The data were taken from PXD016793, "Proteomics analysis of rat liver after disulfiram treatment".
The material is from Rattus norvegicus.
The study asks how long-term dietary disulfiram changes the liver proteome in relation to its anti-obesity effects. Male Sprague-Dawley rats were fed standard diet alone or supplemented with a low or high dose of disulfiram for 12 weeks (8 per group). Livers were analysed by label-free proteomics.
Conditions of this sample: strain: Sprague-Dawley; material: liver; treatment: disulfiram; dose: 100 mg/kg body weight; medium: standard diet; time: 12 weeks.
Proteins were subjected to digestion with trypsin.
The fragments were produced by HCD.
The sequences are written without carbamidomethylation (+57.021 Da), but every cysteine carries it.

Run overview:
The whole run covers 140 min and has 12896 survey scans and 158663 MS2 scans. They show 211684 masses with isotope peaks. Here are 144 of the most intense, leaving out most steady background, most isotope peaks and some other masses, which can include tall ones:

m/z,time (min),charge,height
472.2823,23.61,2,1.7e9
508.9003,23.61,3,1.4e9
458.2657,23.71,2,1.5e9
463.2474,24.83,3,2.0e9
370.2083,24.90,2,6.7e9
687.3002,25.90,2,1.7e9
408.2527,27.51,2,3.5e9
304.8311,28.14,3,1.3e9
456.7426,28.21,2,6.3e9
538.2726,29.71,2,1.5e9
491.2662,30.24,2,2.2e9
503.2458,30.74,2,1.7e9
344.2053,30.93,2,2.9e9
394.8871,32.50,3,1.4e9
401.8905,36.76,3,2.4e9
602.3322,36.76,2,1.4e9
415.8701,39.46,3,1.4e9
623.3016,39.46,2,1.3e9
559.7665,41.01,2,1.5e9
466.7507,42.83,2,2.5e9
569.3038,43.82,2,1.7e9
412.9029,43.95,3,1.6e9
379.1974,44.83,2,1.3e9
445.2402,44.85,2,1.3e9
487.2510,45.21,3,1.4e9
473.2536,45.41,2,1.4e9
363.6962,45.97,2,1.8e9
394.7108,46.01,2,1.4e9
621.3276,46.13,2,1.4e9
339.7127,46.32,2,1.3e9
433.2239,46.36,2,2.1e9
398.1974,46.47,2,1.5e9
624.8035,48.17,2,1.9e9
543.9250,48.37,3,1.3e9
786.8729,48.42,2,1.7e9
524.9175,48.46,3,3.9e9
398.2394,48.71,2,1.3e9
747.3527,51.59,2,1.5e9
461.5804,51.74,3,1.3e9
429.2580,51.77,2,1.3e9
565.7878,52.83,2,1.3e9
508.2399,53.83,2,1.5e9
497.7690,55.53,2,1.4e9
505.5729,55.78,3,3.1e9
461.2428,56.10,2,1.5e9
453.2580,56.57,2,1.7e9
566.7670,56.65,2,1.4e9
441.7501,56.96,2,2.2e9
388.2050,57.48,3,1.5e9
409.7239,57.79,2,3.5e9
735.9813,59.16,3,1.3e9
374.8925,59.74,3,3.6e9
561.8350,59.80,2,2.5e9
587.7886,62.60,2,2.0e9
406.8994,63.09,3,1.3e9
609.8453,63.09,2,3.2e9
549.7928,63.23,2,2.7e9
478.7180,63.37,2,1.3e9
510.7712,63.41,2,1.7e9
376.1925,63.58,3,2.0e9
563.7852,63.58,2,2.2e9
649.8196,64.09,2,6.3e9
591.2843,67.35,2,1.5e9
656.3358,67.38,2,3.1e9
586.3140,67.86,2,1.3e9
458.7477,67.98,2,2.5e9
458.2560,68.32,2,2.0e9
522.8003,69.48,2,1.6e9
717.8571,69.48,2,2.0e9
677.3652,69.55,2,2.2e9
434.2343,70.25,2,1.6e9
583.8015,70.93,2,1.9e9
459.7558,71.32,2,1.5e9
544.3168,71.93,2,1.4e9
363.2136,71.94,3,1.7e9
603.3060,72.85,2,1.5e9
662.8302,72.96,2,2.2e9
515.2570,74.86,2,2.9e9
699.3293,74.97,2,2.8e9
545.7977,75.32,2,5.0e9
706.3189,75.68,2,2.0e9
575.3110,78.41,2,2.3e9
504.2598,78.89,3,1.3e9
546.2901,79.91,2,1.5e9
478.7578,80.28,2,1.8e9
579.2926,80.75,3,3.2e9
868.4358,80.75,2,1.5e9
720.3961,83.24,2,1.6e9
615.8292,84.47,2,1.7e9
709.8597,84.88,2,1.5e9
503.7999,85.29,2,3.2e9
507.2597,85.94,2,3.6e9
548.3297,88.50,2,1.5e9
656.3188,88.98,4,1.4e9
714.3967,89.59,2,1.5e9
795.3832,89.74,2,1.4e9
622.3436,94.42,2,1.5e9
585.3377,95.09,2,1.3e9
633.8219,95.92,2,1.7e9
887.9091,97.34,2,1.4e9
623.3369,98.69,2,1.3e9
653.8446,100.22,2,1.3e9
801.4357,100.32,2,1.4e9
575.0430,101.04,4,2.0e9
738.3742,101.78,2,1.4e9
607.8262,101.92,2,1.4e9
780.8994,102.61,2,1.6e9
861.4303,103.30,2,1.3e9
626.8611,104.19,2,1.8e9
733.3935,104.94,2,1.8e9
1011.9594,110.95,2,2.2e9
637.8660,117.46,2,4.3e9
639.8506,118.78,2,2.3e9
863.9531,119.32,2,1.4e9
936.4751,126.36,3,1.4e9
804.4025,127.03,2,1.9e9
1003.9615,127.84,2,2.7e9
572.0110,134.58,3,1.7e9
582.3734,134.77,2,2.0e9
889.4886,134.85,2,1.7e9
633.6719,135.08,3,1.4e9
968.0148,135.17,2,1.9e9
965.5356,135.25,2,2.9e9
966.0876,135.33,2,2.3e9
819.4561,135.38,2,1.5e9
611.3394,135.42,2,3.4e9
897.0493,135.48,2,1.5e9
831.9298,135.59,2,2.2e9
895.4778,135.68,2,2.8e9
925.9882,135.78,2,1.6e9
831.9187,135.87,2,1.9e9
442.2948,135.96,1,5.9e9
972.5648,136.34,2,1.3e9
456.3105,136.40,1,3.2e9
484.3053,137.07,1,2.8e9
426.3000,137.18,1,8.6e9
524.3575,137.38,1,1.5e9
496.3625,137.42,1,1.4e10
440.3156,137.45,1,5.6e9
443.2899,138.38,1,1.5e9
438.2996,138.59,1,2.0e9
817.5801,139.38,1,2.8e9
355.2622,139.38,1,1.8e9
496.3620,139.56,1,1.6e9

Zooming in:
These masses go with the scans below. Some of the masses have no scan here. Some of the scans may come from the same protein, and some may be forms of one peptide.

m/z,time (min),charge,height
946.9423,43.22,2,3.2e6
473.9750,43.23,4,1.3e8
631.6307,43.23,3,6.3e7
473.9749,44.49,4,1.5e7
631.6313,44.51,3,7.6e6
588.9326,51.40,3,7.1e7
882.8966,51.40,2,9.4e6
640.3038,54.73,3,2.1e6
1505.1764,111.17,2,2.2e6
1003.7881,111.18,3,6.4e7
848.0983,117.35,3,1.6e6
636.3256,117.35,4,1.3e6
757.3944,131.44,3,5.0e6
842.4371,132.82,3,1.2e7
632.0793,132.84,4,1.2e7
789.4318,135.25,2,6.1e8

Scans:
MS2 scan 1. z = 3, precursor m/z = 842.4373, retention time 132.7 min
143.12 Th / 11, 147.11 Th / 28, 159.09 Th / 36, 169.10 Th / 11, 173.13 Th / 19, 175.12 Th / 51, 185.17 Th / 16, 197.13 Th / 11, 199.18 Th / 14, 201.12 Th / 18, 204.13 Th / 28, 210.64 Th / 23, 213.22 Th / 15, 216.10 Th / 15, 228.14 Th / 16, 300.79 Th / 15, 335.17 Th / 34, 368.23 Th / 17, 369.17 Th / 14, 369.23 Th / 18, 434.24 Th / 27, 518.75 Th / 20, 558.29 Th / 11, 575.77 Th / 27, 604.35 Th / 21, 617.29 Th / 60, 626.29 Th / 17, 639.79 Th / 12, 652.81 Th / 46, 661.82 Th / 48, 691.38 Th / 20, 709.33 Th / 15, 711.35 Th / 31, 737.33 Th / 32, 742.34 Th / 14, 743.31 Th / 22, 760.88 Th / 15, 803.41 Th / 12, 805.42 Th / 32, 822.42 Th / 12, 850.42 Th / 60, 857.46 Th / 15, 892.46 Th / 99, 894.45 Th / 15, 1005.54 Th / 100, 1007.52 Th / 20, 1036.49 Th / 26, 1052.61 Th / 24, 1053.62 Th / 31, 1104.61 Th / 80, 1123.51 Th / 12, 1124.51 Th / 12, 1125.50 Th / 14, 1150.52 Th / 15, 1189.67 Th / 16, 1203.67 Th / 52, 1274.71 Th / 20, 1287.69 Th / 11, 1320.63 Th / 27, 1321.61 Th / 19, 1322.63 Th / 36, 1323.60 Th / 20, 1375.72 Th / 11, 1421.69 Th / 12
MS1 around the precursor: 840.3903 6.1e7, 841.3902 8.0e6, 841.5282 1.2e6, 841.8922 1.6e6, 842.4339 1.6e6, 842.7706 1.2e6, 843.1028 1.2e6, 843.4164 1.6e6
Candidate sequences:
1. DRDHGGVLWNTAVVISNSGLVMGK (99%)
Fragment assignments:
143.12 Th / 11 <none>, 147.11 Th / 28 <y1>, 159.09 Th / 36 <W immonium>, 169.10 Th / 11 <none>, 173.13 Th / 19 <internal IS-CO>, 175.12 Th / 51 <none>, 185.17 Th / 16 <none>, 197.13 Th / 11 <none>, 199.18 Th / 14 <none>, 201.12 Th / 18 <internal IS>, 204.13 Th / 28 <y2>, 210.64 Th / 23 <none>, 213.22 Th / 15 <none>, 216.10 Th / 15 <internal NT>, 228.14 Th / 16 <none>, 300.79 Th / 15 <none>, 335.17 Th / 34 <y3>, 368.23 Th / 17 <none>, 369.17 Th / 14 <b7++>, 369.23 Th / 18 <none>, 434.24 Th / 27 <y4>, 518.75 Th / 20 <b9++>, 558.29 Th / 11 <none>, 575.77 Th / 27 <b10++>, 604.35 Th / 21 <y6>, 617.29 Th / 60 <b11-H2O++>, 626.29 Th / 17 <b11++>, 639.79 Th / 12 <none>, 652.81 Th / 46 <b12-H2O++>, 661.82 Th / 48 <b12++>, 691.38 Th / 20 <y7>, 709.33 Th / 15 <none>, 711.35 Th / 31 <b13++>, 737.33 Th / 32 <b7>, 742.34 Th / 14 <none>, 743.31 Th / 22 <none>, 760.88 Th / 15 <b14++>, 803.41 Th / 12 <none>, 805.42 Th / 32 <y8>, 822.42 Th / 12 <a8>, 850.42 Th / 60 <b8>, 857.46 Th / 15 <none>, 892.46 Th / 99 <y9>, 894.45 Th / 15 <none>, 1005.54 Th / 100 <y10>, 1007.52 Th / 20 <none>, 1036.49 Th / 26 <b9>, 1052.61 Th / 24 <none>, 1053.62 Th / 31 <none>, 1104.61 Th / 80 <y11>, 1123.51 Th / 12 <none>, 1124.51 Th / 12 <none>, 1125.50 Th / 14 <none>, 1150.52 Th / 15 <none>, 1189.67 Th / 16 <none>, 1203.67 Th / 52 <y12>, 1274.71 Th / 20 <y13>, 1287.69 Th / 11 <none>, 1320.63 Th / 27 <none>, 1321.61 Th / 19 <none>, 1322.63 Th / 36 <b12>, 1323.60 Th / 20 <none>, 1375.72 Th / 11 <none>, 1421.69 Th / 12 <b13>

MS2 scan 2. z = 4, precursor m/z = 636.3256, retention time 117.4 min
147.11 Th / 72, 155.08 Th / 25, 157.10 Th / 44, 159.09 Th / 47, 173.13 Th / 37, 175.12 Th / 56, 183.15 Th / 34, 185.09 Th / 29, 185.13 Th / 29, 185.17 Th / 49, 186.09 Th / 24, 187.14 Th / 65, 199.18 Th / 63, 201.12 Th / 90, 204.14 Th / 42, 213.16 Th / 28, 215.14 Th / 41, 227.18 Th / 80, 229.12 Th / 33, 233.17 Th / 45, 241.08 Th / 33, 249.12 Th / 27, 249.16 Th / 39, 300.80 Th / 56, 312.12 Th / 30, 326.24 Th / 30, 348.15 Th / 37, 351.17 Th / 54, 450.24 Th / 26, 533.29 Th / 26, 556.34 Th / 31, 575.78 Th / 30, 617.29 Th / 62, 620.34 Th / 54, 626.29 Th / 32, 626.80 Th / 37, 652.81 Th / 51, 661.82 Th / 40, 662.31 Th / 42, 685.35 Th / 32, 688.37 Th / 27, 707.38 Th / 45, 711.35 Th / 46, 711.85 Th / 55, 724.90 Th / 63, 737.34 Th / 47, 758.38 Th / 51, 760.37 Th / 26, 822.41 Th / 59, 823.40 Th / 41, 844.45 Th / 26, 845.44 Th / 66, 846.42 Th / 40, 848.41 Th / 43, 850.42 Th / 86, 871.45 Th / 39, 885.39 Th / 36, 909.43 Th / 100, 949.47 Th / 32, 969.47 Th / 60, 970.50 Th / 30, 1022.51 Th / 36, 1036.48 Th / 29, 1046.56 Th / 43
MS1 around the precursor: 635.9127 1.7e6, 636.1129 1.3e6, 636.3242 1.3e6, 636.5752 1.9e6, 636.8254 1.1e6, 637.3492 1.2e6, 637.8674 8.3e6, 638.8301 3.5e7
Compared with scan 1, this peptide measures about 16.98 Da heavier. Shared peaks include that scan's b8, b9, b10++, b11++, b12++, b13++, y1 and y2. Shifted by that mass: scan 1's y8 to 822.41, y9 to 909.43, y10 to 1022.51.
Candidate sequences:
1. DRDHGGVLWNTAVVISN[Deamidated]SGLVM[Oxidation]GK (98%)
Fragment assignments:
147.11 Th / 72 <y1>, 155.08 Th / 25 <none>, 157.10 Th / 44 <none>, 159.09 Th / 47 <W immonium>, 173.13 Th / 37 <none>, 175.12 Th / 56 <none>, 183.15 Th / 34 <none>, 185.09 Th / 29 <none>, 185.13 Th / 29 <none>, 185.17 Th / 49 <none>, 186.09 Th / 24 <none>, 187.14 Th / 65 <none>, 199.18 Th / 63 <none>, 201.12 Th / 90 <none>, 204.14 Th / 42 <y2>, 213.16 Th / 28 <none>, 215.14 Th / 41 <none>, 227.18 Th / 80 <none>, 229.12 Th / 33 <none>, 233.17 Th / 45 <none>, 241.08 Th / 33 <none>, 249.12 Th / 27 <none>, 249.16 Th / 39 <none>, 300.80 Th / 56 <none>, 312.12 Th / 30 <none>, 326.24 Th / 30 <none>, 348.15 Th / 37 <none>, 351.17 Th / 54 <y3>, 450.24 Th / 26 <y4>, 533.29 Th / 26 <none>, 556.34 Th / 31 <y6-CH4SO>, 575.78 Th / 30 <b10++>, 617.29 Th / 62 <b11-H2O++>, 620.34 Th / 54 <y6>, 626.29 Th / 32 <b11++>, 626.80 Th / 37 <none>, 652.81 Th / 51 <b12-H2O++>, 661.82 Th / 40 <b12++>, 662.31 Th / 42 <b12++ isotope>, 685.35 Th / 32 <none>, 688.37 Th / 27 <y14-NH3++>, 707.38 Th / 45 <y7>, 711.35 Th / 46 <b13++>, 711.85 Th / 55 <b13++ isotope>, 724.90 Th / 63 <none>, 737.34 Th / 47 <b7>, 758.38 Th / 51 <none>, 760.37 Th / 26 <none>, 822.41 Th / 59 <y8>, 823.40 Th / 41 <none>, 844.45 Th / 26 <none>, 845.44 Th / 66 <y9-CH4SO>, 846.42 Th / 40 <none>, 848.41 Th / 43 <none>, 850.42 Th / 86 <b8>, 871.45 Th / 39 <none>, 885.39 Th / 36 <none>, 909.43 Th / 100 <y9>, 949.47 Th / 32 <none>, 969.47 Th / 60 <none>, 970.50 Th / 30 <none>, 1022.51 Th / 36 <y10>, 1036.48 Th / 29 <b9>, 1046.56 Th / 43 <none>

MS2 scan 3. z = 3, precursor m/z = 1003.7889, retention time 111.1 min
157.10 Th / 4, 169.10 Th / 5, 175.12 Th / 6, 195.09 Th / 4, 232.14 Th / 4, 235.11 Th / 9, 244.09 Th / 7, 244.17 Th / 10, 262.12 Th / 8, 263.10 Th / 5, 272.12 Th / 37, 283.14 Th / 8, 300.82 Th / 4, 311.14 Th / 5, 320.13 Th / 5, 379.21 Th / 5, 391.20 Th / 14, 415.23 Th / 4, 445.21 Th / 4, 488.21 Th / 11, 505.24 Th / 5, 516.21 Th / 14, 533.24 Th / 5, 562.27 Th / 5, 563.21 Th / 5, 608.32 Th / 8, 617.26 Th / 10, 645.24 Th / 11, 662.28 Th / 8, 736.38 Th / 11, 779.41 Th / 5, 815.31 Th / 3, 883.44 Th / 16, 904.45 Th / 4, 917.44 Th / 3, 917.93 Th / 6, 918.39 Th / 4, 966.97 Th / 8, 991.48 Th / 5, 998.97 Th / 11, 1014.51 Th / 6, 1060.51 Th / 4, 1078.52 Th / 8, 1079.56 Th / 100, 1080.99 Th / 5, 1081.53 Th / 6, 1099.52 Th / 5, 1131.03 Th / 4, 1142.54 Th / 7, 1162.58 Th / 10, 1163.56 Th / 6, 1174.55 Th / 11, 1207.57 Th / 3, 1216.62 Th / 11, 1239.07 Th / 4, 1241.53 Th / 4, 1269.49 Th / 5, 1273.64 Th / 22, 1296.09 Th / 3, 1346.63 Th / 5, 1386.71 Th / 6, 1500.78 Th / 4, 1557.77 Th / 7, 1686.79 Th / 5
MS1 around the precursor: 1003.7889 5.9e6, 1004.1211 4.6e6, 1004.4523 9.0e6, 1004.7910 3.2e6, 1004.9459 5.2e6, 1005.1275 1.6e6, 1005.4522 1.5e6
Candidate sequences:
1. VGDFNESTYYM[Oxidation]EGNLGHPVFQTQFGR (99%)
Fragment assignments:
157.10 Th / 4 <b2>, 169.10 Th / 5 <none>, 175.12 Th / 6 <y1>, 195.09 Th / 4 <internal GH>, 232.14 Th / 4 <y2>, 235.11 Th / 9 <internal DF-CO>, 244.09 Th / 7 <internal NE>, 244.17 Th / 10 <none>, 262.12 Th / 8 <internal FN>, 263.10 Th / 5 <internal DF>, 272.12 Th / 37 <b3>, 283.14 Th / 8 <none>, 300.82 Th / 4 <none>, 311.14 Th / 5 <none>, 320.13 Th / 5 <internal GDF>, 379.21 Th / 5 <y3>, 391.20 Th / 14 <none>, 415.23 Th / 4 <none>, 445.21 Th / 4 <none>, 488.21 Th / 11 <none>, 505.24 Th / 5 <a5>, 516.21 Th / 14 <b5-NH3>, 533.24 Th / 5 <b5>, 562.27 Th / 5 <none>, 563.21 Th / 5 <none>, 608.32 Th / 8 <y5>, 617.26 Th / 10 <none>, 645.24 Th / 11 <b6-NH3>, 662.28 Th / 8 <b6>, 736.38 Th / 11 <y6>, 779.41 Th / 5 <y14++>, 815.31 Th / 3 <none>, 883.44 Th / 16 <y7>, 904.45 Th / 4 <none>, 917.44 Th / 3 <y16++>, 917.93 Th / 6 <y16++ isotope>, 918.39 Th / 4 <none>, 966.97 Th / 8 <y17-CH4SO++>, 991.48 Th / 5 <none>, 998.97 Th / 11 <y17++>, 1014.51 Th / 6 <none>, 1060.51 Th / 4 <none>, 1078.52 Th / 8 <none>, 1079.56 Th / 100 <y9>, 1080.99 Th / 5 <none>, 1081.53 Th / 6 <none>, 1099.52 Th / 5 <none>, 1131.03 Th / 4 <y19++>, 1142.54 Th / 7 <none>, 1162.58 Th / 10 <none>, 1163.56 Th / 6 <none>, 1174.55 Th / 11 <y20++>, 1207.57 Th / 3 <none>, 1216.62 Th / 11 <y10>, 1239.07 Th / 4 <y21++>, 1241.53 Th / 4 <none>, 1269.49 Th / 5 <none>, 1273.64 Th / 22 <y11>, 1296.09 Th / 3 <y22++>, 1346.63 Th / 5 <none>, 1386.71 Th / 6 <y12>, 1500.78 Th / 4 <y13>, 1557.77 Th / 7 <y14>, 1686.79 Th / 5 <none>

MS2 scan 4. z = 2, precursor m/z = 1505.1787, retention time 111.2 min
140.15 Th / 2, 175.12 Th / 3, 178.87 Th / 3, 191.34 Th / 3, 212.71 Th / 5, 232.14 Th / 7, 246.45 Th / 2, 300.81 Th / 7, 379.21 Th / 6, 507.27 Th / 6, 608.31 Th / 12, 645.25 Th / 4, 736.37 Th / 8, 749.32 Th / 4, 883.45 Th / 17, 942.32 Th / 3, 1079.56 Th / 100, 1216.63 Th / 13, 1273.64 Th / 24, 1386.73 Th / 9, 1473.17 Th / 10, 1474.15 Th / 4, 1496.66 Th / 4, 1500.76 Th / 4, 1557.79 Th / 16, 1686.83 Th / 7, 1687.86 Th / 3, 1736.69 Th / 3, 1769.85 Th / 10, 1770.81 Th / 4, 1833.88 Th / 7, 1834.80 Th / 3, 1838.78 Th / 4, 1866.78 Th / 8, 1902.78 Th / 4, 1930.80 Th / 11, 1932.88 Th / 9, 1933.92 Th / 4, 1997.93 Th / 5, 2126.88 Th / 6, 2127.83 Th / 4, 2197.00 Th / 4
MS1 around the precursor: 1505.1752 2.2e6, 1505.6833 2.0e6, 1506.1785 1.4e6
Same neutral mass as scan 3, in a different charge state and at about the same time. The peaks in common include scan 3's y6, y7, y9, y10, y11, y12, y13 and y14.
Candidate sequences:
1. VGDFNESTYYM[Oxidation]EGNLGHPVFQTQFGR (99%)
Fragment assignments:
140.15 Th / 2 <none>, 175.12 Th / 3 <y1>, 178.87 Th / 3 <none>, 191.34 Th / 3 <none>, 212.71 Th / 5 <none>, 232.14 Th / 7 <y2>, 246.45 Th / 2 <none>, 300.81 Th / 7 <none>, 379.21 Th / 6 <y3>, 507.27 Th / 6 <y4>, 608.31 Th / 12 <y5>, 645.25 Th / 4 <b6-NH3>, 736.37 Th / 8 <y6>, 749.32 Th / 4 <b7>, 883.45 Th / 17 <y7>, 942.32 Th / 3 <none>, 1079.56 Th / 100 <y9>, 1216.63 Th / 13 <y10>, 1273.64 Th / 24 <y11>, 1386.73 Th / 9 <y12>, 1473.17 Th / 10 <p-CH4SO++>, 1474.15 Th / 4 <none>, 1496.66 Th / 4 <p-NH3++>, 1500.76 Th / 4 <y13>, 1557.79 Th / 16 <y14>, 1686.83 Th / 7 <y15>, 1687.86 Th / 3 <none>, 1736.69 Th / 3 <b15>, 1769.85 Th / 10 <none>, 1770.81 Th / 4 <none>, 1833.88 Th / 7 <y16>, 1834.80 Th / 3 <none>, 1838.78 Th / 4 <none>, 1866.78 Th / 8 <none>, 1902.78 Th / 4 <none>, 1930.80 Th / 11 <b17>, 1932.88 Th / 9 <none>, 1933.92 Th / 4 <none>, 1997.93 Th / 5 <none>, 2126.88 Th / 6 <b19>, 2127.83 Th / 4 <none>, 2197.00 Th / 4 <none>

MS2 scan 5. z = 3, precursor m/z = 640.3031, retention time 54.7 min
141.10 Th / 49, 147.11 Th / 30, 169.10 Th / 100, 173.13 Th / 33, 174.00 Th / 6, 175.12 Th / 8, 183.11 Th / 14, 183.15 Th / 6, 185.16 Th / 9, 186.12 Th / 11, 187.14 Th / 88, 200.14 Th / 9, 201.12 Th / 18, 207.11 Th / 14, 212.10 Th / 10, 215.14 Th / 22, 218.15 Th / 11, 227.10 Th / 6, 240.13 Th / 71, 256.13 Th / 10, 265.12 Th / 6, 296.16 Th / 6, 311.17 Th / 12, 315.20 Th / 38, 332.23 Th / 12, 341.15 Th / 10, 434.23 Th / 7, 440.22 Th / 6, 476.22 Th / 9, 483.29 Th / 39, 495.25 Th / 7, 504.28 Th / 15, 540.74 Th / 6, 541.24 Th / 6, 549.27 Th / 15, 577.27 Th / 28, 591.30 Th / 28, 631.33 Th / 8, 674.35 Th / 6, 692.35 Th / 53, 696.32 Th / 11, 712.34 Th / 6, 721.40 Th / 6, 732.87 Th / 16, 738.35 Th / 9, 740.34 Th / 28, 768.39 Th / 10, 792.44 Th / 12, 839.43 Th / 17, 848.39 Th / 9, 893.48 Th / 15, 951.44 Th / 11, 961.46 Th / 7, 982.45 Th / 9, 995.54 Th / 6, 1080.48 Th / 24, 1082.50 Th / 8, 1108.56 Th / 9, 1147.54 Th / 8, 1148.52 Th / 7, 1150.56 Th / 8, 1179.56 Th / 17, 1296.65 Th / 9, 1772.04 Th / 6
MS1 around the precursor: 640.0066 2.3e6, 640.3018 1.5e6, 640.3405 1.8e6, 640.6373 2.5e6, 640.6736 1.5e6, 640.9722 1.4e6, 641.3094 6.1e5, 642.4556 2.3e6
Candidate sequences:
1. [Delta:H(2)C(2)]-VGQEHYPNEFTSGDGKK (90%)
Fragment assignments:
141.10 Th / 49 <none>, 147.11 Th / 30 <y1>, 169.10 Th / 100 <none>, 173.13 Th / 33 <none>, 174.00 Th / 6 <none>, 175.12 Th / 8 <none>, 183.11 Th / 14 <b2>, 183.15 Th / 6 <none>, 185.16 Th / 9 <none>, 186.12 Th / 11 <none>, 187.14 Th / 88 <none>, 200.14 Th / 9 <none>, 201.12 Th / 18 <none>, 207.11 Th / 14 <none>, 212.10 Th / 10 <none>, 215.14 Th / 22 <none>, 218.15 Th / 11 <none>, 227.10 Th / 6 <none>, 240.13 Th / 71 <none>, 256.13 Th / 10 <none>, 265.12 Th / 6 <none>, 296.16 Th / 6 <y6++>, 311.17 Th / 12 <b3>, 315.20 Th / 38 <y3-NH3>, 332.23 Th / 12 <y3>, 341.15 Th / 10 <internal PNE>, 434.23 Th / 7 <none>, 440.22 Th / 6 <b4>, 476.22 Th / 9 <b8++>, 483.29 Th / 39 <none>, 495.25 Th / 7 <none>, 504.28 Th / 15 <y5>, 540.74 Th / 6 <b9++>, 541.24 Th / 6 <b9++ isotope>, 549.27 Th / 15 <none>, 577.27 Th / 28 <b5>, 591.30 Th / 28 <y6>, 631.33 Th / 8 <none>, 674.35 Th / 6 <y7-H2O>, 692.35 Th / 53 <y7>, 696.32 Th / 11 <none>, 712.34 Th / 6 <a6>, 721.40 Th / 6 <none>, 732.87 Th / 16 <none>, 738.35 Th / 9 <none>, 740.34 Th / 28 <b6>, 768.39 Th / 10 <none>, 792.44 Th / 12 <none>, 839.43 Th / 17 <y8>, 848.39 Th / 9 <none>, 893.48 Th / 15 <none>, 951.44 Th / 11 <b8>, 961.46 Th / 7 <none>, 982.45 Th / 9 <none>, 995.54 Th / 6 <none>, 1080.48 Th / 24 <b9>, 1082.50 Th / 8 <y10>, 1108.56 Th / 9 <none>, 1147.54 Th / 8 <none>, 1148.52 Th / 7 <none>, 1150.56 Th / 8 <none>, 1179.56 Th / 17 <y11>, 1296.65 Th / 9 <none>, 1772.04 Th / 6 <none>

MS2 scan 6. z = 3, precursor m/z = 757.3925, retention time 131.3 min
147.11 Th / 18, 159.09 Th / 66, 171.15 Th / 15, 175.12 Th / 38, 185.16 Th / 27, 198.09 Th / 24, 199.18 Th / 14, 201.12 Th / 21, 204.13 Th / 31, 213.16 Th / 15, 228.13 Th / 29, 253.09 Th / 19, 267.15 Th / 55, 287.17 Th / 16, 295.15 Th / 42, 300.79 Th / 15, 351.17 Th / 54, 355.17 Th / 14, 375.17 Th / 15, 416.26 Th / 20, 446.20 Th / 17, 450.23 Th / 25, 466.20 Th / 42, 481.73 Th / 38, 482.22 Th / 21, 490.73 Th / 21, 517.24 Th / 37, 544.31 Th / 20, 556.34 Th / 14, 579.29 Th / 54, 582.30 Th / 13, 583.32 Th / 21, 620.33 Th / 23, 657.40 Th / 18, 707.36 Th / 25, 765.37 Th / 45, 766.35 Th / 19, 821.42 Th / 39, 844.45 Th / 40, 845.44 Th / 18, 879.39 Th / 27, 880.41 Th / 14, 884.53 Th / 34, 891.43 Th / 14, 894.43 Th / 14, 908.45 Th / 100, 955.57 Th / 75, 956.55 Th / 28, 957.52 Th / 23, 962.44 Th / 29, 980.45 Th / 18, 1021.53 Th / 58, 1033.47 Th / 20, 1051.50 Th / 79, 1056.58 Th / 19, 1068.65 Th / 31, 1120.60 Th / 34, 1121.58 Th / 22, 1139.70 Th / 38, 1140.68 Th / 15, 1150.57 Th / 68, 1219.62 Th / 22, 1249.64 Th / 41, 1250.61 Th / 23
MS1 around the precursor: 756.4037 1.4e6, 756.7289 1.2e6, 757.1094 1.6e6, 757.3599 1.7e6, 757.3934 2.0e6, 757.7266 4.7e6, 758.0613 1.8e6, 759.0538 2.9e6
Relative to scan 2, the neutral mass is about 272.12 Da lighter. The peaks in common include that scan's y1, y2, y3, y4, y6 and y7.
Candidate sequences:
1. DHGGVLWNTAVVISNSGLVM[Oxidation]GK (99%)
Fragment assignments:
147.11 Th / 18 <y1>, 159.09 Th / 66 <W immonium>, 171.15 Th / 15 <none>, 175.12 Th / 38 <none>, 185.16 Th / 27 <internal VL-CO>, 198.09 Th / 24 <none>, 199.18 Th / 14 <none>, 201.12 Th / 21 <internal IS>, 204.13 Th / 31 <y2>, 213.16 Th / 15 <internal VL>, 228.13 Th / 29 <none>, 253.09 Th / 19 <b2>, 267.15 Th / 55 <none>, 287.17 Th / 16 <y3-CH4SO>, 295.15 Th / 42 <none>, 300.79 Th / 15 <none>, 351.17 Th / 54 <y3>, 355.17 Th / 14 <none>, 375.17 Th / 15 <none>, 416.26 Th / 20 <none>, 446.20 Th / 17 <none>, 450.23 Th / 25 <y4>, 466.20 Th / 42 <b5>, 481.73 Th / 38 <b9-H2O++>, 482.22 Th / 21 <b9-NH3++>, 490.73 Th / 21 <b9++>, 517.24 Th / 37 <b10-H2O++>, 544.31 Th / 20 <none>, 556.34 Th / 14 <y6-CH4SO>, 579.29 Th / 54 <b6>, 582.30 Th / 13 <none>, 583.32 Th / 21 <none>, 620.33 Th / 23 <y6>, 657.40 Th / 18 <none>, 707.36 Th / 25 <y7>, 765.37 Th / 45 <b7>, 766.35 Th / 19 <none>, 821.42 Th / 39 <y8>, 844.45 Th / 40 <y9-CH4SO>, 845.44 Th / 18 <none>, 879.39 Th / 27 <b8>, 880.41 Th / 14 <none>, 884.53 Th / 34 <none>, 891.43 Th / 14 <y9-NH3>, 894.43 Th / 14 <none>, 908.45 Th / 100 <y9>, 955.57 Th / 75 <none>, 956.55 Th / 28 <none>, 957.52 Th / 23 <none>, 962.44 Th / 29 <b9-H2O>, 980.45 Th / 18 <b9>, 1021.53 Th / 58 <y10>, 1033.47 Th / 20 <b10-H2O>, 1051.50 Th / 79 <b10>, 1056.58 Th / 19 <none>, 1068.65 Th / 31 <none>, 1120.60 Th / 34 <y11>, 1121.58 Th / 22 <none>, 1139.70 Th / 38 <none>, 1140.68 Th / 15 <none>, 1150.57 Th / 68 <b11>, 1219.62 Th / 22 <none>, 1249.64 Th / 41 <b12>, 1250.61 Th / 23 <none>
Further peaks fit a co-eluting peptide: AGVM[Oxidation]ALANLLQIQR/2 at m/z 757.43, with y1 175.12, b3 228.13, b4 375.17, y3 416.26, y7 884.53, y8 955.57, y9 1068.65

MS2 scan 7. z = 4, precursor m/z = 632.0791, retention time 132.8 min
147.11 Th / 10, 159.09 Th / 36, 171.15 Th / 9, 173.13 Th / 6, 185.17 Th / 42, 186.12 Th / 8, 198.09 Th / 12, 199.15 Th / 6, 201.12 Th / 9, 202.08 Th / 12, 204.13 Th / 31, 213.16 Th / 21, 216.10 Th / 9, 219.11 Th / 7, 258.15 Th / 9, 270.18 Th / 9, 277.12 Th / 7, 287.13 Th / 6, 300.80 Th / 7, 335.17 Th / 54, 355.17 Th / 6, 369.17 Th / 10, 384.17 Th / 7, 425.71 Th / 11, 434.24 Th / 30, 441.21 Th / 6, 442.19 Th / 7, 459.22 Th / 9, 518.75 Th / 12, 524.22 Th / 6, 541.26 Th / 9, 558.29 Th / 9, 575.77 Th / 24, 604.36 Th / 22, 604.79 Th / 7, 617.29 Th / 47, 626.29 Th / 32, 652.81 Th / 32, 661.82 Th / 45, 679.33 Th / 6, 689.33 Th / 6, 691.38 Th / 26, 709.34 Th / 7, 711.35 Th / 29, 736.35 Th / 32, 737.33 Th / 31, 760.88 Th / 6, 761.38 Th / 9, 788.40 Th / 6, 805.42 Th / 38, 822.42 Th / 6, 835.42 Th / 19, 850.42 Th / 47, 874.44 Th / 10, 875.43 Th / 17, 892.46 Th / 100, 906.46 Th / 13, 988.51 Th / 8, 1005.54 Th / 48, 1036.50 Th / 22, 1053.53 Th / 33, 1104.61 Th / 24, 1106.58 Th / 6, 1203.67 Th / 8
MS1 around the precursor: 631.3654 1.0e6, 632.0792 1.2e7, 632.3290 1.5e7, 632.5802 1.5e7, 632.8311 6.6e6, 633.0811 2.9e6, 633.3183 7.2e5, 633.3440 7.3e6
The same neutral mass as scan 1, at another charge and at about the same time. Recurring here: scan 1's y3, y4, y7, y8, y9, y10, y11 and y12.
Candidate sequences:
1. DRDHGGVLWNTAVVISNSGLVMGK (99%)
Fragment assignments:
147.11 Th / 10 <y1>, 159.09 Th / 36 <W immonium>, 171.15 Th / 9 <internal VV-CO>, 173.13 Th / 6 <internal IS-CO>, 185.17 Th / 42 <internal VL-CO>, 186.12 Th / 8 <y2-H2O>, 198.09 Th / 12 <internal NT-H2O>, 199.15 Th / 6 <internal VV>, 201.12 Th / 9 <internal IS>, 202.08 Th / 12 <internal SN>, 204.13 Th / 31 <y2>, 213.16 Th / 21 <internal VL>, 216.10 Th / 9 <internal NT>, 219.11 Th / 7 <none>, 258.15 Th / 9 <internal SGL>, 270.18 Th / 9 <internal GVL>, 277.12 Th / 7 <none>, 287.13 Th / 6 <internal NTA>, 300.80 Th / 7 <none>, 335.17 Th / 54 <y3>, 355.17 Th / 6 <none>, 369.17 Th / 10 <b7++>, 384.17 Th / 7 <none>, 425.71 Th / 11 <b8++>, 434.24 Th / 30 <y4>, 441.21 Th / 6 <none>, 442.19 Th / 7 <none>, 459.22 Th / 9 <none>, 518.75 Th / 12 <b9++>, 524.22 Th / 6 <b4>, 541.26 Th / 9 <none>, 558.29 Th / 9 <none>, 575.77 Th / 24 <b10++>, 604.36 Th / 22 <none>, 604.79 Th / 7 <none>, 617.29 Th / 47 <b11-H2O++>, 626.29 Th / 32 <b11++>, 652.81 Th / 32 <b12-H2O++>, 661.82 Th / 45 <b12++>, 679.33 Th / 6 <none>, 689.33 Th / 6 <none>, 691.38 Th / 26 <y7>, 709.34 Th / 7 <a7>, 711.35 Th / 29 <b13++>, 736.35 Th / 32 <none>, 737.33 Th / 31 <b7>, 760.88 Th / 6 <b14++>, 761.38 Th / 9 <b14++ isotope>, 788.40 Th / 6 <y8-NH3>, 805.42 Th / 38 <y8>, 822.42 Th / 6 <a8>, 835.42 Th / 19 <none>, 850.42 Th / 47 <b8>, 874.44 Th / 10 <y9-H2O>, 875.43 Th / 17 <y9-NH3>, 892.46 Th / 100 <y9>, 906.46 Th / 13 <none>, 988.51 Th / 8 <y10-NH3>, 1005.54 Th / 48 <y10>, 1036.50 Th / 22 <b9>, 1053.53 Th / 33 <none>, 1104.61 Th / 24 <y11>, 1106.58 Th / 6 <none>, 1203.67 Th / 8 <y12>

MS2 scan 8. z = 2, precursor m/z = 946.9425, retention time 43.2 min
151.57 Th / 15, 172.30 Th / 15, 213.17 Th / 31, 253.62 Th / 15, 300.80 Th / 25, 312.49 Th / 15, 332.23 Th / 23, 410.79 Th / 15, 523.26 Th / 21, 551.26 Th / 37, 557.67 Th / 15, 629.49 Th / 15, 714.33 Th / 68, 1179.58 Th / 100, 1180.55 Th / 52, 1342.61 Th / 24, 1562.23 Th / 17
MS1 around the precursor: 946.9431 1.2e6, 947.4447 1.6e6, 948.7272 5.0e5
Compared with scan 5, this peptide measures about 26.02 Da lighter. Recurring here: that scan's y3 and y11. Moved by the same mass: scan 5's b5 to 551.26, b6 to 714.33.
Candidate sequences:
1. VGQEHYPNEFTSGDGKK (60%)
2. something else (40%)
Fragment assignments:
151.57 Th / 15 <none>, 172.30 Th / 15 <none>, 213.17 Th / 31 <none>, 253.62 Th / 15 <none>, 300.80 Th / 25 <none>, 312.49 Th / 15 <none>, 332.23 Th / 23 <y3>, 410.79 Th / 15 <none>, 523.26 Th / 21 <a5>, 551.26 Th / 37 <b5>, 557.67 Th / 15 <none>, 629.49 Th / 15 <none>, 714.33 Th / 68 <b6>, 1179.58 Th / 100 <y11>, 1180.55 Th / 52 <none>, 1342.61 Th / 24 <y12>, 1562.23 Th / 17 <none>

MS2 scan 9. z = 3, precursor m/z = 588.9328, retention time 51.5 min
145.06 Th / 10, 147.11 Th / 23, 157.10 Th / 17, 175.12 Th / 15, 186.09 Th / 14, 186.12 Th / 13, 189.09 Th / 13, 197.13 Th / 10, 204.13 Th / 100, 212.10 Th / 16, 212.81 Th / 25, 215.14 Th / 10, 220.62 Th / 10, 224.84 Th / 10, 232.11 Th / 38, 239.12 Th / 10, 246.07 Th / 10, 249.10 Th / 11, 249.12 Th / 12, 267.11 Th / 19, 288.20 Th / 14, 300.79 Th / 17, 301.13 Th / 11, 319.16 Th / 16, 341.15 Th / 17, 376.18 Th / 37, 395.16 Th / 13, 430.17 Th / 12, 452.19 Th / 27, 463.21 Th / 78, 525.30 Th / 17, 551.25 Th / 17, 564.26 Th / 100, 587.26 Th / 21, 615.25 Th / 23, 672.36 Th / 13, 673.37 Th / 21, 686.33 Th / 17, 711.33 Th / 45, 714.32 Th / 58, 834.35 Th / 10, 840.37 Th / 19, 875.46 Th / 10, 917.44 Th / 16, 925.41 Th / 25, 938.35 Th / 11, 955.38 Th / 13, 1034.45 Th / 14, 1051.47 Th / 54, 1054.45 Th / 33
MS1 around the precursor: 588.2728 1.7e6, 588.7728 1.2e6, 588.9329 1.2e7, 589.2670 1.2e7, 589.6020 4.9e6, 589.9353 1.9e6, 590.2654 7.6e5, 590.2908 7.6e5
Candidate sequences:
1. VGQEHYPNEFTSGDGK (99%)
Fragment assignments:
145.06 Th / 10 <internal SG>, 147.11 Th / 23 <y1>, 157.10 Th / 17 <b2>, 175.12 Th / 15 <none>, 186.09 Th / 14 <internal GQ>, 186.12 Th / 13 <y2-H2O>, 189.09 Th / 13 <internal TS>, 197.13 Th / 10 <none>, 204.13 Th / 100 <y2>, 212.10 Th / 16 <internal PN>, 212.81 Th / 25 <none>, 215.14 Th / 10 <none>, 220.62 Th / 10 <none>, 224.84 Th / 10 <none>, 232.11 Th / 38 <y5++>, 239.12 Th / 10 <none>, 246.07 Th / 10 <none>, 249.10 Th / 11 <internal EH-H2O>, 249.12 Th / 12 <internal FT>, 267.11 Th / 19 <internal EH>, 288.20 Th / 14 <none>, 300.79 Th / 17 <none>, 301.13 Th / 11 <internal HY>, 319.16 Th / 16 <y3>, 341.15 Th / 17 <internal PNE>, 376.18 Th / 37 <y4>, 395.16 Th / 13 <internal QEH>, 430.17 Th / 12 <internal EHY>, 452.19 Th / 27 <internal GQEH>, 463.21 Th / 78 <y5>, 525.30 Th / 17 <none>, 551.25 Th / 17 <b5>, 564.26 Th / 100 <y6>, 587.26 Th / 21 <none>, 615.25 Th / 23 <none>, 672.36 Th / 13 <none>, 673.37 Th / 21 <none>, 686.33 Th / 17 <a6>, 711.33 Th / 45 <y7>, 714.32 Th / 58 <b6>, 834.35 Th / 10 <none>, 840.37 Th / 19 <y8>, 875.46 Th / 10 <none>, 917.44 Th / 16 <none>, 925.41 Th / 25 <b8>, 938.35 Th / 11 <none>, 955.38 Th / 13 <none>, 1034.45 Th / 14 <y10-NH3>, 1051.47 Th / 54 <y10>, 1054.45 Th / 33 <b9>

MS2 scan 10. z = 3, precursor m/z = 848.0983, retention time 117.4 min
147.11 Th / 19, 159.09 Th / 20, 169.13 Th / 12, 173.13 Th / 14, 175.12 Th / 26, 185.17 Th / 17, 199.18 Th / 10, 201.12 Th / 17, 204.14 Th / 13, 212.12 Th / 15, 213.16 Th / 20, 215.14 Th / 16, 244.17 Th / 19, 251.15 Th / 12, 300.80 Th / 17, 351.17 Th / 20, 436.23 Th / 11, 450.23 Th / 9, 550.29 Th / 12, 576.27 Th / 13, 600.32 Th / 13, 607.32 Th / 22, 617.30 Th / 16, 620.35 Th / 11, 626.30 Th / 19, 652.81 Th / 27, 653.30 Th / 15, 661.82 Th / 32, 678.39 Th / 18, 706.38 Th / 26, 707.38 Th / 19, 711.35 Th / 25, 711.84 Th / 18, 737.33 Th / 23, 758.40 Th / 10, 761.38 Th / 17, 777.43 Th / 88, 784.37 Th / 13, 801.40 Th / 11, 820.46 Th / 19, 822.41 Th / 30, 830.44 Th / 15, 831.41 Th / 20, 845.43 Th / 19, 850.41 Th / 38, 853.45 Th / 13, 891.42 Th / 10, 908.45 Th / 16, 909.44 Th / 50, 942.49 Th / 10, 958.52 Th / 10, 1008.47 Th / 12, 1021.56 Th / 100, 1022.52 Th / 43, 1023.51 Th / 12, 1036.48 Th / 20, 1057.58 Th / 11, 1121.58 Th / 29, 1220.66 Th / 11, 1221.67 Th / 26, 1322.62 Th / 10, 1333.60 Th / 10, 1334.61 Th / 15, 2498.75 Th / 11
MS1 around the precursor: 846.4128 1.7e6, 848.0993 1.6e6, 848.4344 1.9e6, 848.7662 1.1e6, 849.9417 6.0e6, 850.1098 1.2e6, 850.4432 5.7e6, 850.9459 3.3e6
Same neutral mass as scan 2, in a different charge state and at about the same time. Shared peaks include scan 2's y2, y3, y4, y6, y7, y8, y9 and y10.
Candidate sequences:
1. DRDHGGVLWNTAVVISN[Deamidated]SGLVM[Oxidation]GK (99%)
Fragment assignments:
147.11 Th / 19 <y1>, 159.09 Th / 20 <W immonium>, 169.13 Th / 12 <none>, 173.13 Th / 14 <none>, 175.12 Th / 26 <none>, 185.17 Th / 17 <none>, 199.18 Th / 10 <none>, 201.12 Th / 17 <none>, 204.14 Th / 13 <y2>, 212.12 Th / 15 <none>, 213.16 Th / 20 <none>, 215.14 Th / 16 <none>, 244.17 Th / 19 <none>, 251.15 Th / 12 <none>, 300.80 Th / 17 <none>, 351.17 Th / 20 <y3>, 436.23 Th / 11 <none>, 450.23 Th / 9 <y4>, 550.29 Th / 12 <none>, 576.27 Th / 13 <none>, 600.32 Th / 13 <none>, 607.32 Th / 22 <none>, 617.30 Th / 16 <b11-H2O++>, 620.35 Th / 11 <y6>, 626.30 Th / 19 <b11++>, 652.81 Th / 27 <b12-H2O++>, 653.30 Th / 15 <b12-NH3++>, 661.82 Th / 32 <b12++>, 678.39 Th / 18 <none>, 706.38 Th / 26 <none>, 707.38 Th / 19 <y7>, 711.35 Th / 25 <b13++>, 711.84 Th / 18 <none>, 737.33 Th / 23 <b7>, 758.40 Th / 10 <y8-CH4SO>, 761.38 Th / 17 <none>, 777.43 Th / 88 <none>, 784.37 Th / 13 <none>, 801.40 Th / 11 <none>, 820.46 Th / 19 <none>, 822.41 Th / 30 <y8>, 830.44 Th / 15 <none>, 831.41 Th / 20 <none>, 845.43 Th / 19 <none>, 850.41 Th / 38 <b8>, 853.45 Th / 13 <none>, 891.42 Th / 10 <y9-H2O>, 908.45 Th / 16 <none>, 909.44 Th / 50 <y9>, 942.49 Th / 10 <none>, 958.52 Th / 10 <y10-CH4SO>, 1008.47 Th / 12 <none>, 1021.56 Th / 100 <none>, 1022.52 Th / 43 <y10>, 1023.51 Th / 12 <none>, 1036.48 Th / 20 <b9>, 1057.58 Th / 11 <y11-CH4SO>, 1121.58 Th / 29 <y11>, 1220.66 Th / 11 <y12>, 1221.67 Th / 26 <none>, 1322.62 Th / 10 <b12>, 1333.60 Th / 10 <none>, 1334.61 Th / 15 <none>, 2498.75 Th / 11 <none>

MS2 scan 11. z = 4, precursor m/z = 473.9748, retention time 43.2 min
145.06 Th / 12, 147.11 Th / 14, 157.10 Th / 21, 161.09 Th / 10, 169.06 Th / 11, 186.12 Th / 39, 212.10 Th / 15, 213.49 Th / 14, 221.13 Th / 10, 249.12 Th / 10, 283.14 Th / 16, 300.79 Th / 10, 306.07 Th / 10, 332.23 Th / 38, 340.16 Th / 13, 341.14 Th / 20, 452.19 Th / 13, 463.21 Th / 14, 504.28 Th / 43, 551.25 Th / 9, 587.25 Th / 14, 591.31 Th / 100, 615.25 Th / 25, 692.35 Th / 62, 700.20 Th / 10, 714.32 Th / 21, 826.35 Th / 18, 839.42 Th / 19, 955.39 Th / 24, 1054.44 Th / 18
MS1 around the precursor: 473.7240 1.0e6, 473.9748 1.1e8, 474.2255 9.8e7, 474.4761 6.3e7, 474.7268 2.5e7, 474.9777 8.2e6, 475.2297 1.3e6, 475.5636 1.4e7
Relative to scan 5, this peptide measures about 26.02 Da lighter. The peaks in common include that scan's y1, y3, y5, y6, y7 and y8. Moved by the same mass, divided by the ion's charge: scan 5's b2 to 157.10, b5 to 551.25, b6 to 714.32, b8++ to 463.21.
Candidate sequences:
1. VGQEHYPNEFTSGDGKK (99%)
Fragment assignments:
145.06 Th / 12 <internal SG>, 147.11 Th / 14 <y1>, 157.10 Th / 21 <b2>, 161.09 Th / 10 <none>, 169.06 Th / 11 <none>, 186.12 Th / 39 <internal GK>, 212.10 Th / 15 <internal PN>, 213.49 Th / 14 <none>, 221.13 Th / 10 <none>, 249.12 Th / 10 <internal FT>, 283.14 Th / 16 <none>, 300.79 Th / 10 <none>, 306.07 Th / 10 <none>, 332.23 Th / 38 <y3>, 340.16 Th / 13 <none>, 341.14 Th / 20 <internal PNE>, 452.19 Th / 13 <internal GQEH>, 463.21 Th / 14 <b8++>, 504.28 Th / 43 <y5>, 551.25 Th / 9 <b5>, 587.25 Th / 14 <none>, 591.31 Th / 100 <y6>, 615.25 Th / 25 <none>, 692.35 Th / 62 <y7>, 700.20 Th / 10 <none>, 714.32 Th / 21 <b6>, 826.35 Th / 18 <none>, 839.42 Th / 19 <y8>, 955.39 Th / 24 <none>, 1054.44 Th / 18 <none>

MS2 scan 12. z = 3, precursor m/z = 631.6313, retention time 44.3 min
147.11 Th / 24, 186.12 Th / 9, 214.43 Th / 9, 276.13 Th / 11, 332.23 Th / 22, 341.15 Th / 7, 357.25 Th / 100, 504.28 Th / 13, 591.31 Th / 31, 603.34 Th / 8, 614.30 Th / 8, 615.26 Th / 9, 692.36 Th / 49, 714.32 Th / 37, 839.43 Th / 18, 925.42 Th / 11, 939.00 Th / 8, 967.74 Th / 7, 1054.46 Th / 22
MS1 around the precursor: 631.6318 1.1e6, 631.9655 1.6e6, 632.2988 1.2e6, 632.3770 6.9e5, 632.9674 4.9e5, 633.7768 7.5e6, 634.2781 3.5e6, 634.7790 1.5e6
Same neutral mass as scan 11, at another charge. Recurring here: that scan's b6, y1, y3, y5, y6, y7 and y8.
Candidate sequences:
1. VGQEHYPNEFTSGDGKK (99%)
Fragment assignments:
147.11 Th / 24 <y1>, 186.12 Th / 9 <internal GK>, 214.43 Th / 9 <none>, 276.13 Th / 11 <b5++>, 332.23 Th / 22 <y3>, 341.15 Th / 7 <internal PNE>, 357.25 Th / 100 <none>, 504.28 Th / 13 <y5>, 591.31 Th / 31 <y6>, 603.34 Th / 8 <none>, 614.30 Th / 8 <none>, 615.26 Th / 9 <none>, 692.36 Th / 49 <y7>, 714.32 Th / 37 <b6>, 839.43 Th / 18 <y8>, 925.42 Th / 11 <b8>, 939.00 Th / 8 <none>, 967.74 Th / 7 <none>, 1054.46 Th / 22 <b9>

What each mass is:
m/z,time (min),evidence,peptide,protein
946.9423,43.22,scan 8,VGQEHYPNEFTSGDGKK (uncertain),"Upb1, if the peptide is right"
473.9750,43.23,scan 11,VGQEHYPNEFTSGDGKK,Upb1
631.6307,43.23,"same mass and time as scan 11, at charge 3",VGQEHYPNEFTSGDGKK,Upb1
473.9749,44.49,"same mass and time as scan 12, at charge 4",VGQEHYPNEFTSGDGKK,Upb1
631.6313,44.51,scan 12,VGQEHYPNEFTSGDGKK,Upb1
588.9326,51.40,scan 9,VGQEHYPNEFTSGDGK,Upb1
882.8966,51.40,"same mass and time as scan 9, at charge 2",VGQEHYPNEFTSGDGK,Upb1
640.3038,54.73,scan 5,[Delta:H(2)C(2)]-VGQEHYPNEFTSGDGKK,Upb1
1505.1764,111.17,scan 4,VGDFNESTYYM[Oxidation]EGNLGHPVFQTQFGR,Upb1
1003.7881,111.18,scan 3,VGDFNESTYYM[Oxidation]EGNLGHPVFQTQFGR,Upb1
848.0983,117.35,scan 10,DRDHGGVLWNTAVVISN[Deamidated]SGLVM[Oxidation]GK,Upb1
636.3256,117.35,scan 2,DRDHGGVLWNTAVVISN[Deamidated]SGLVM[Oxidation]GK,Upb1
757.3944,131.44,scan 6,DHGGVLWNTAVVISNSGLVM[Oxidation]GK,Upb1
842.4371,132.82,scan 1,DRDHGGVLWNTAVVISNSGLVMGK,Upb1
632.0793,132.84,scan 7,DRDHGGVLWNTAVVISNSGLVMGK,Upb1
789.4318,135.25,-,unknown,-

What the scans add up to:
- Scans 1, 2, 3, 4, 5, 6, 7, 9, 10, 11 and 12: 5 peptides of Beta-ureidopropionase (Upb1, Q03248). These scans cover residues 170-193, 202-227 and 289-305 of its 393 residues. Scan 8 may belong here too.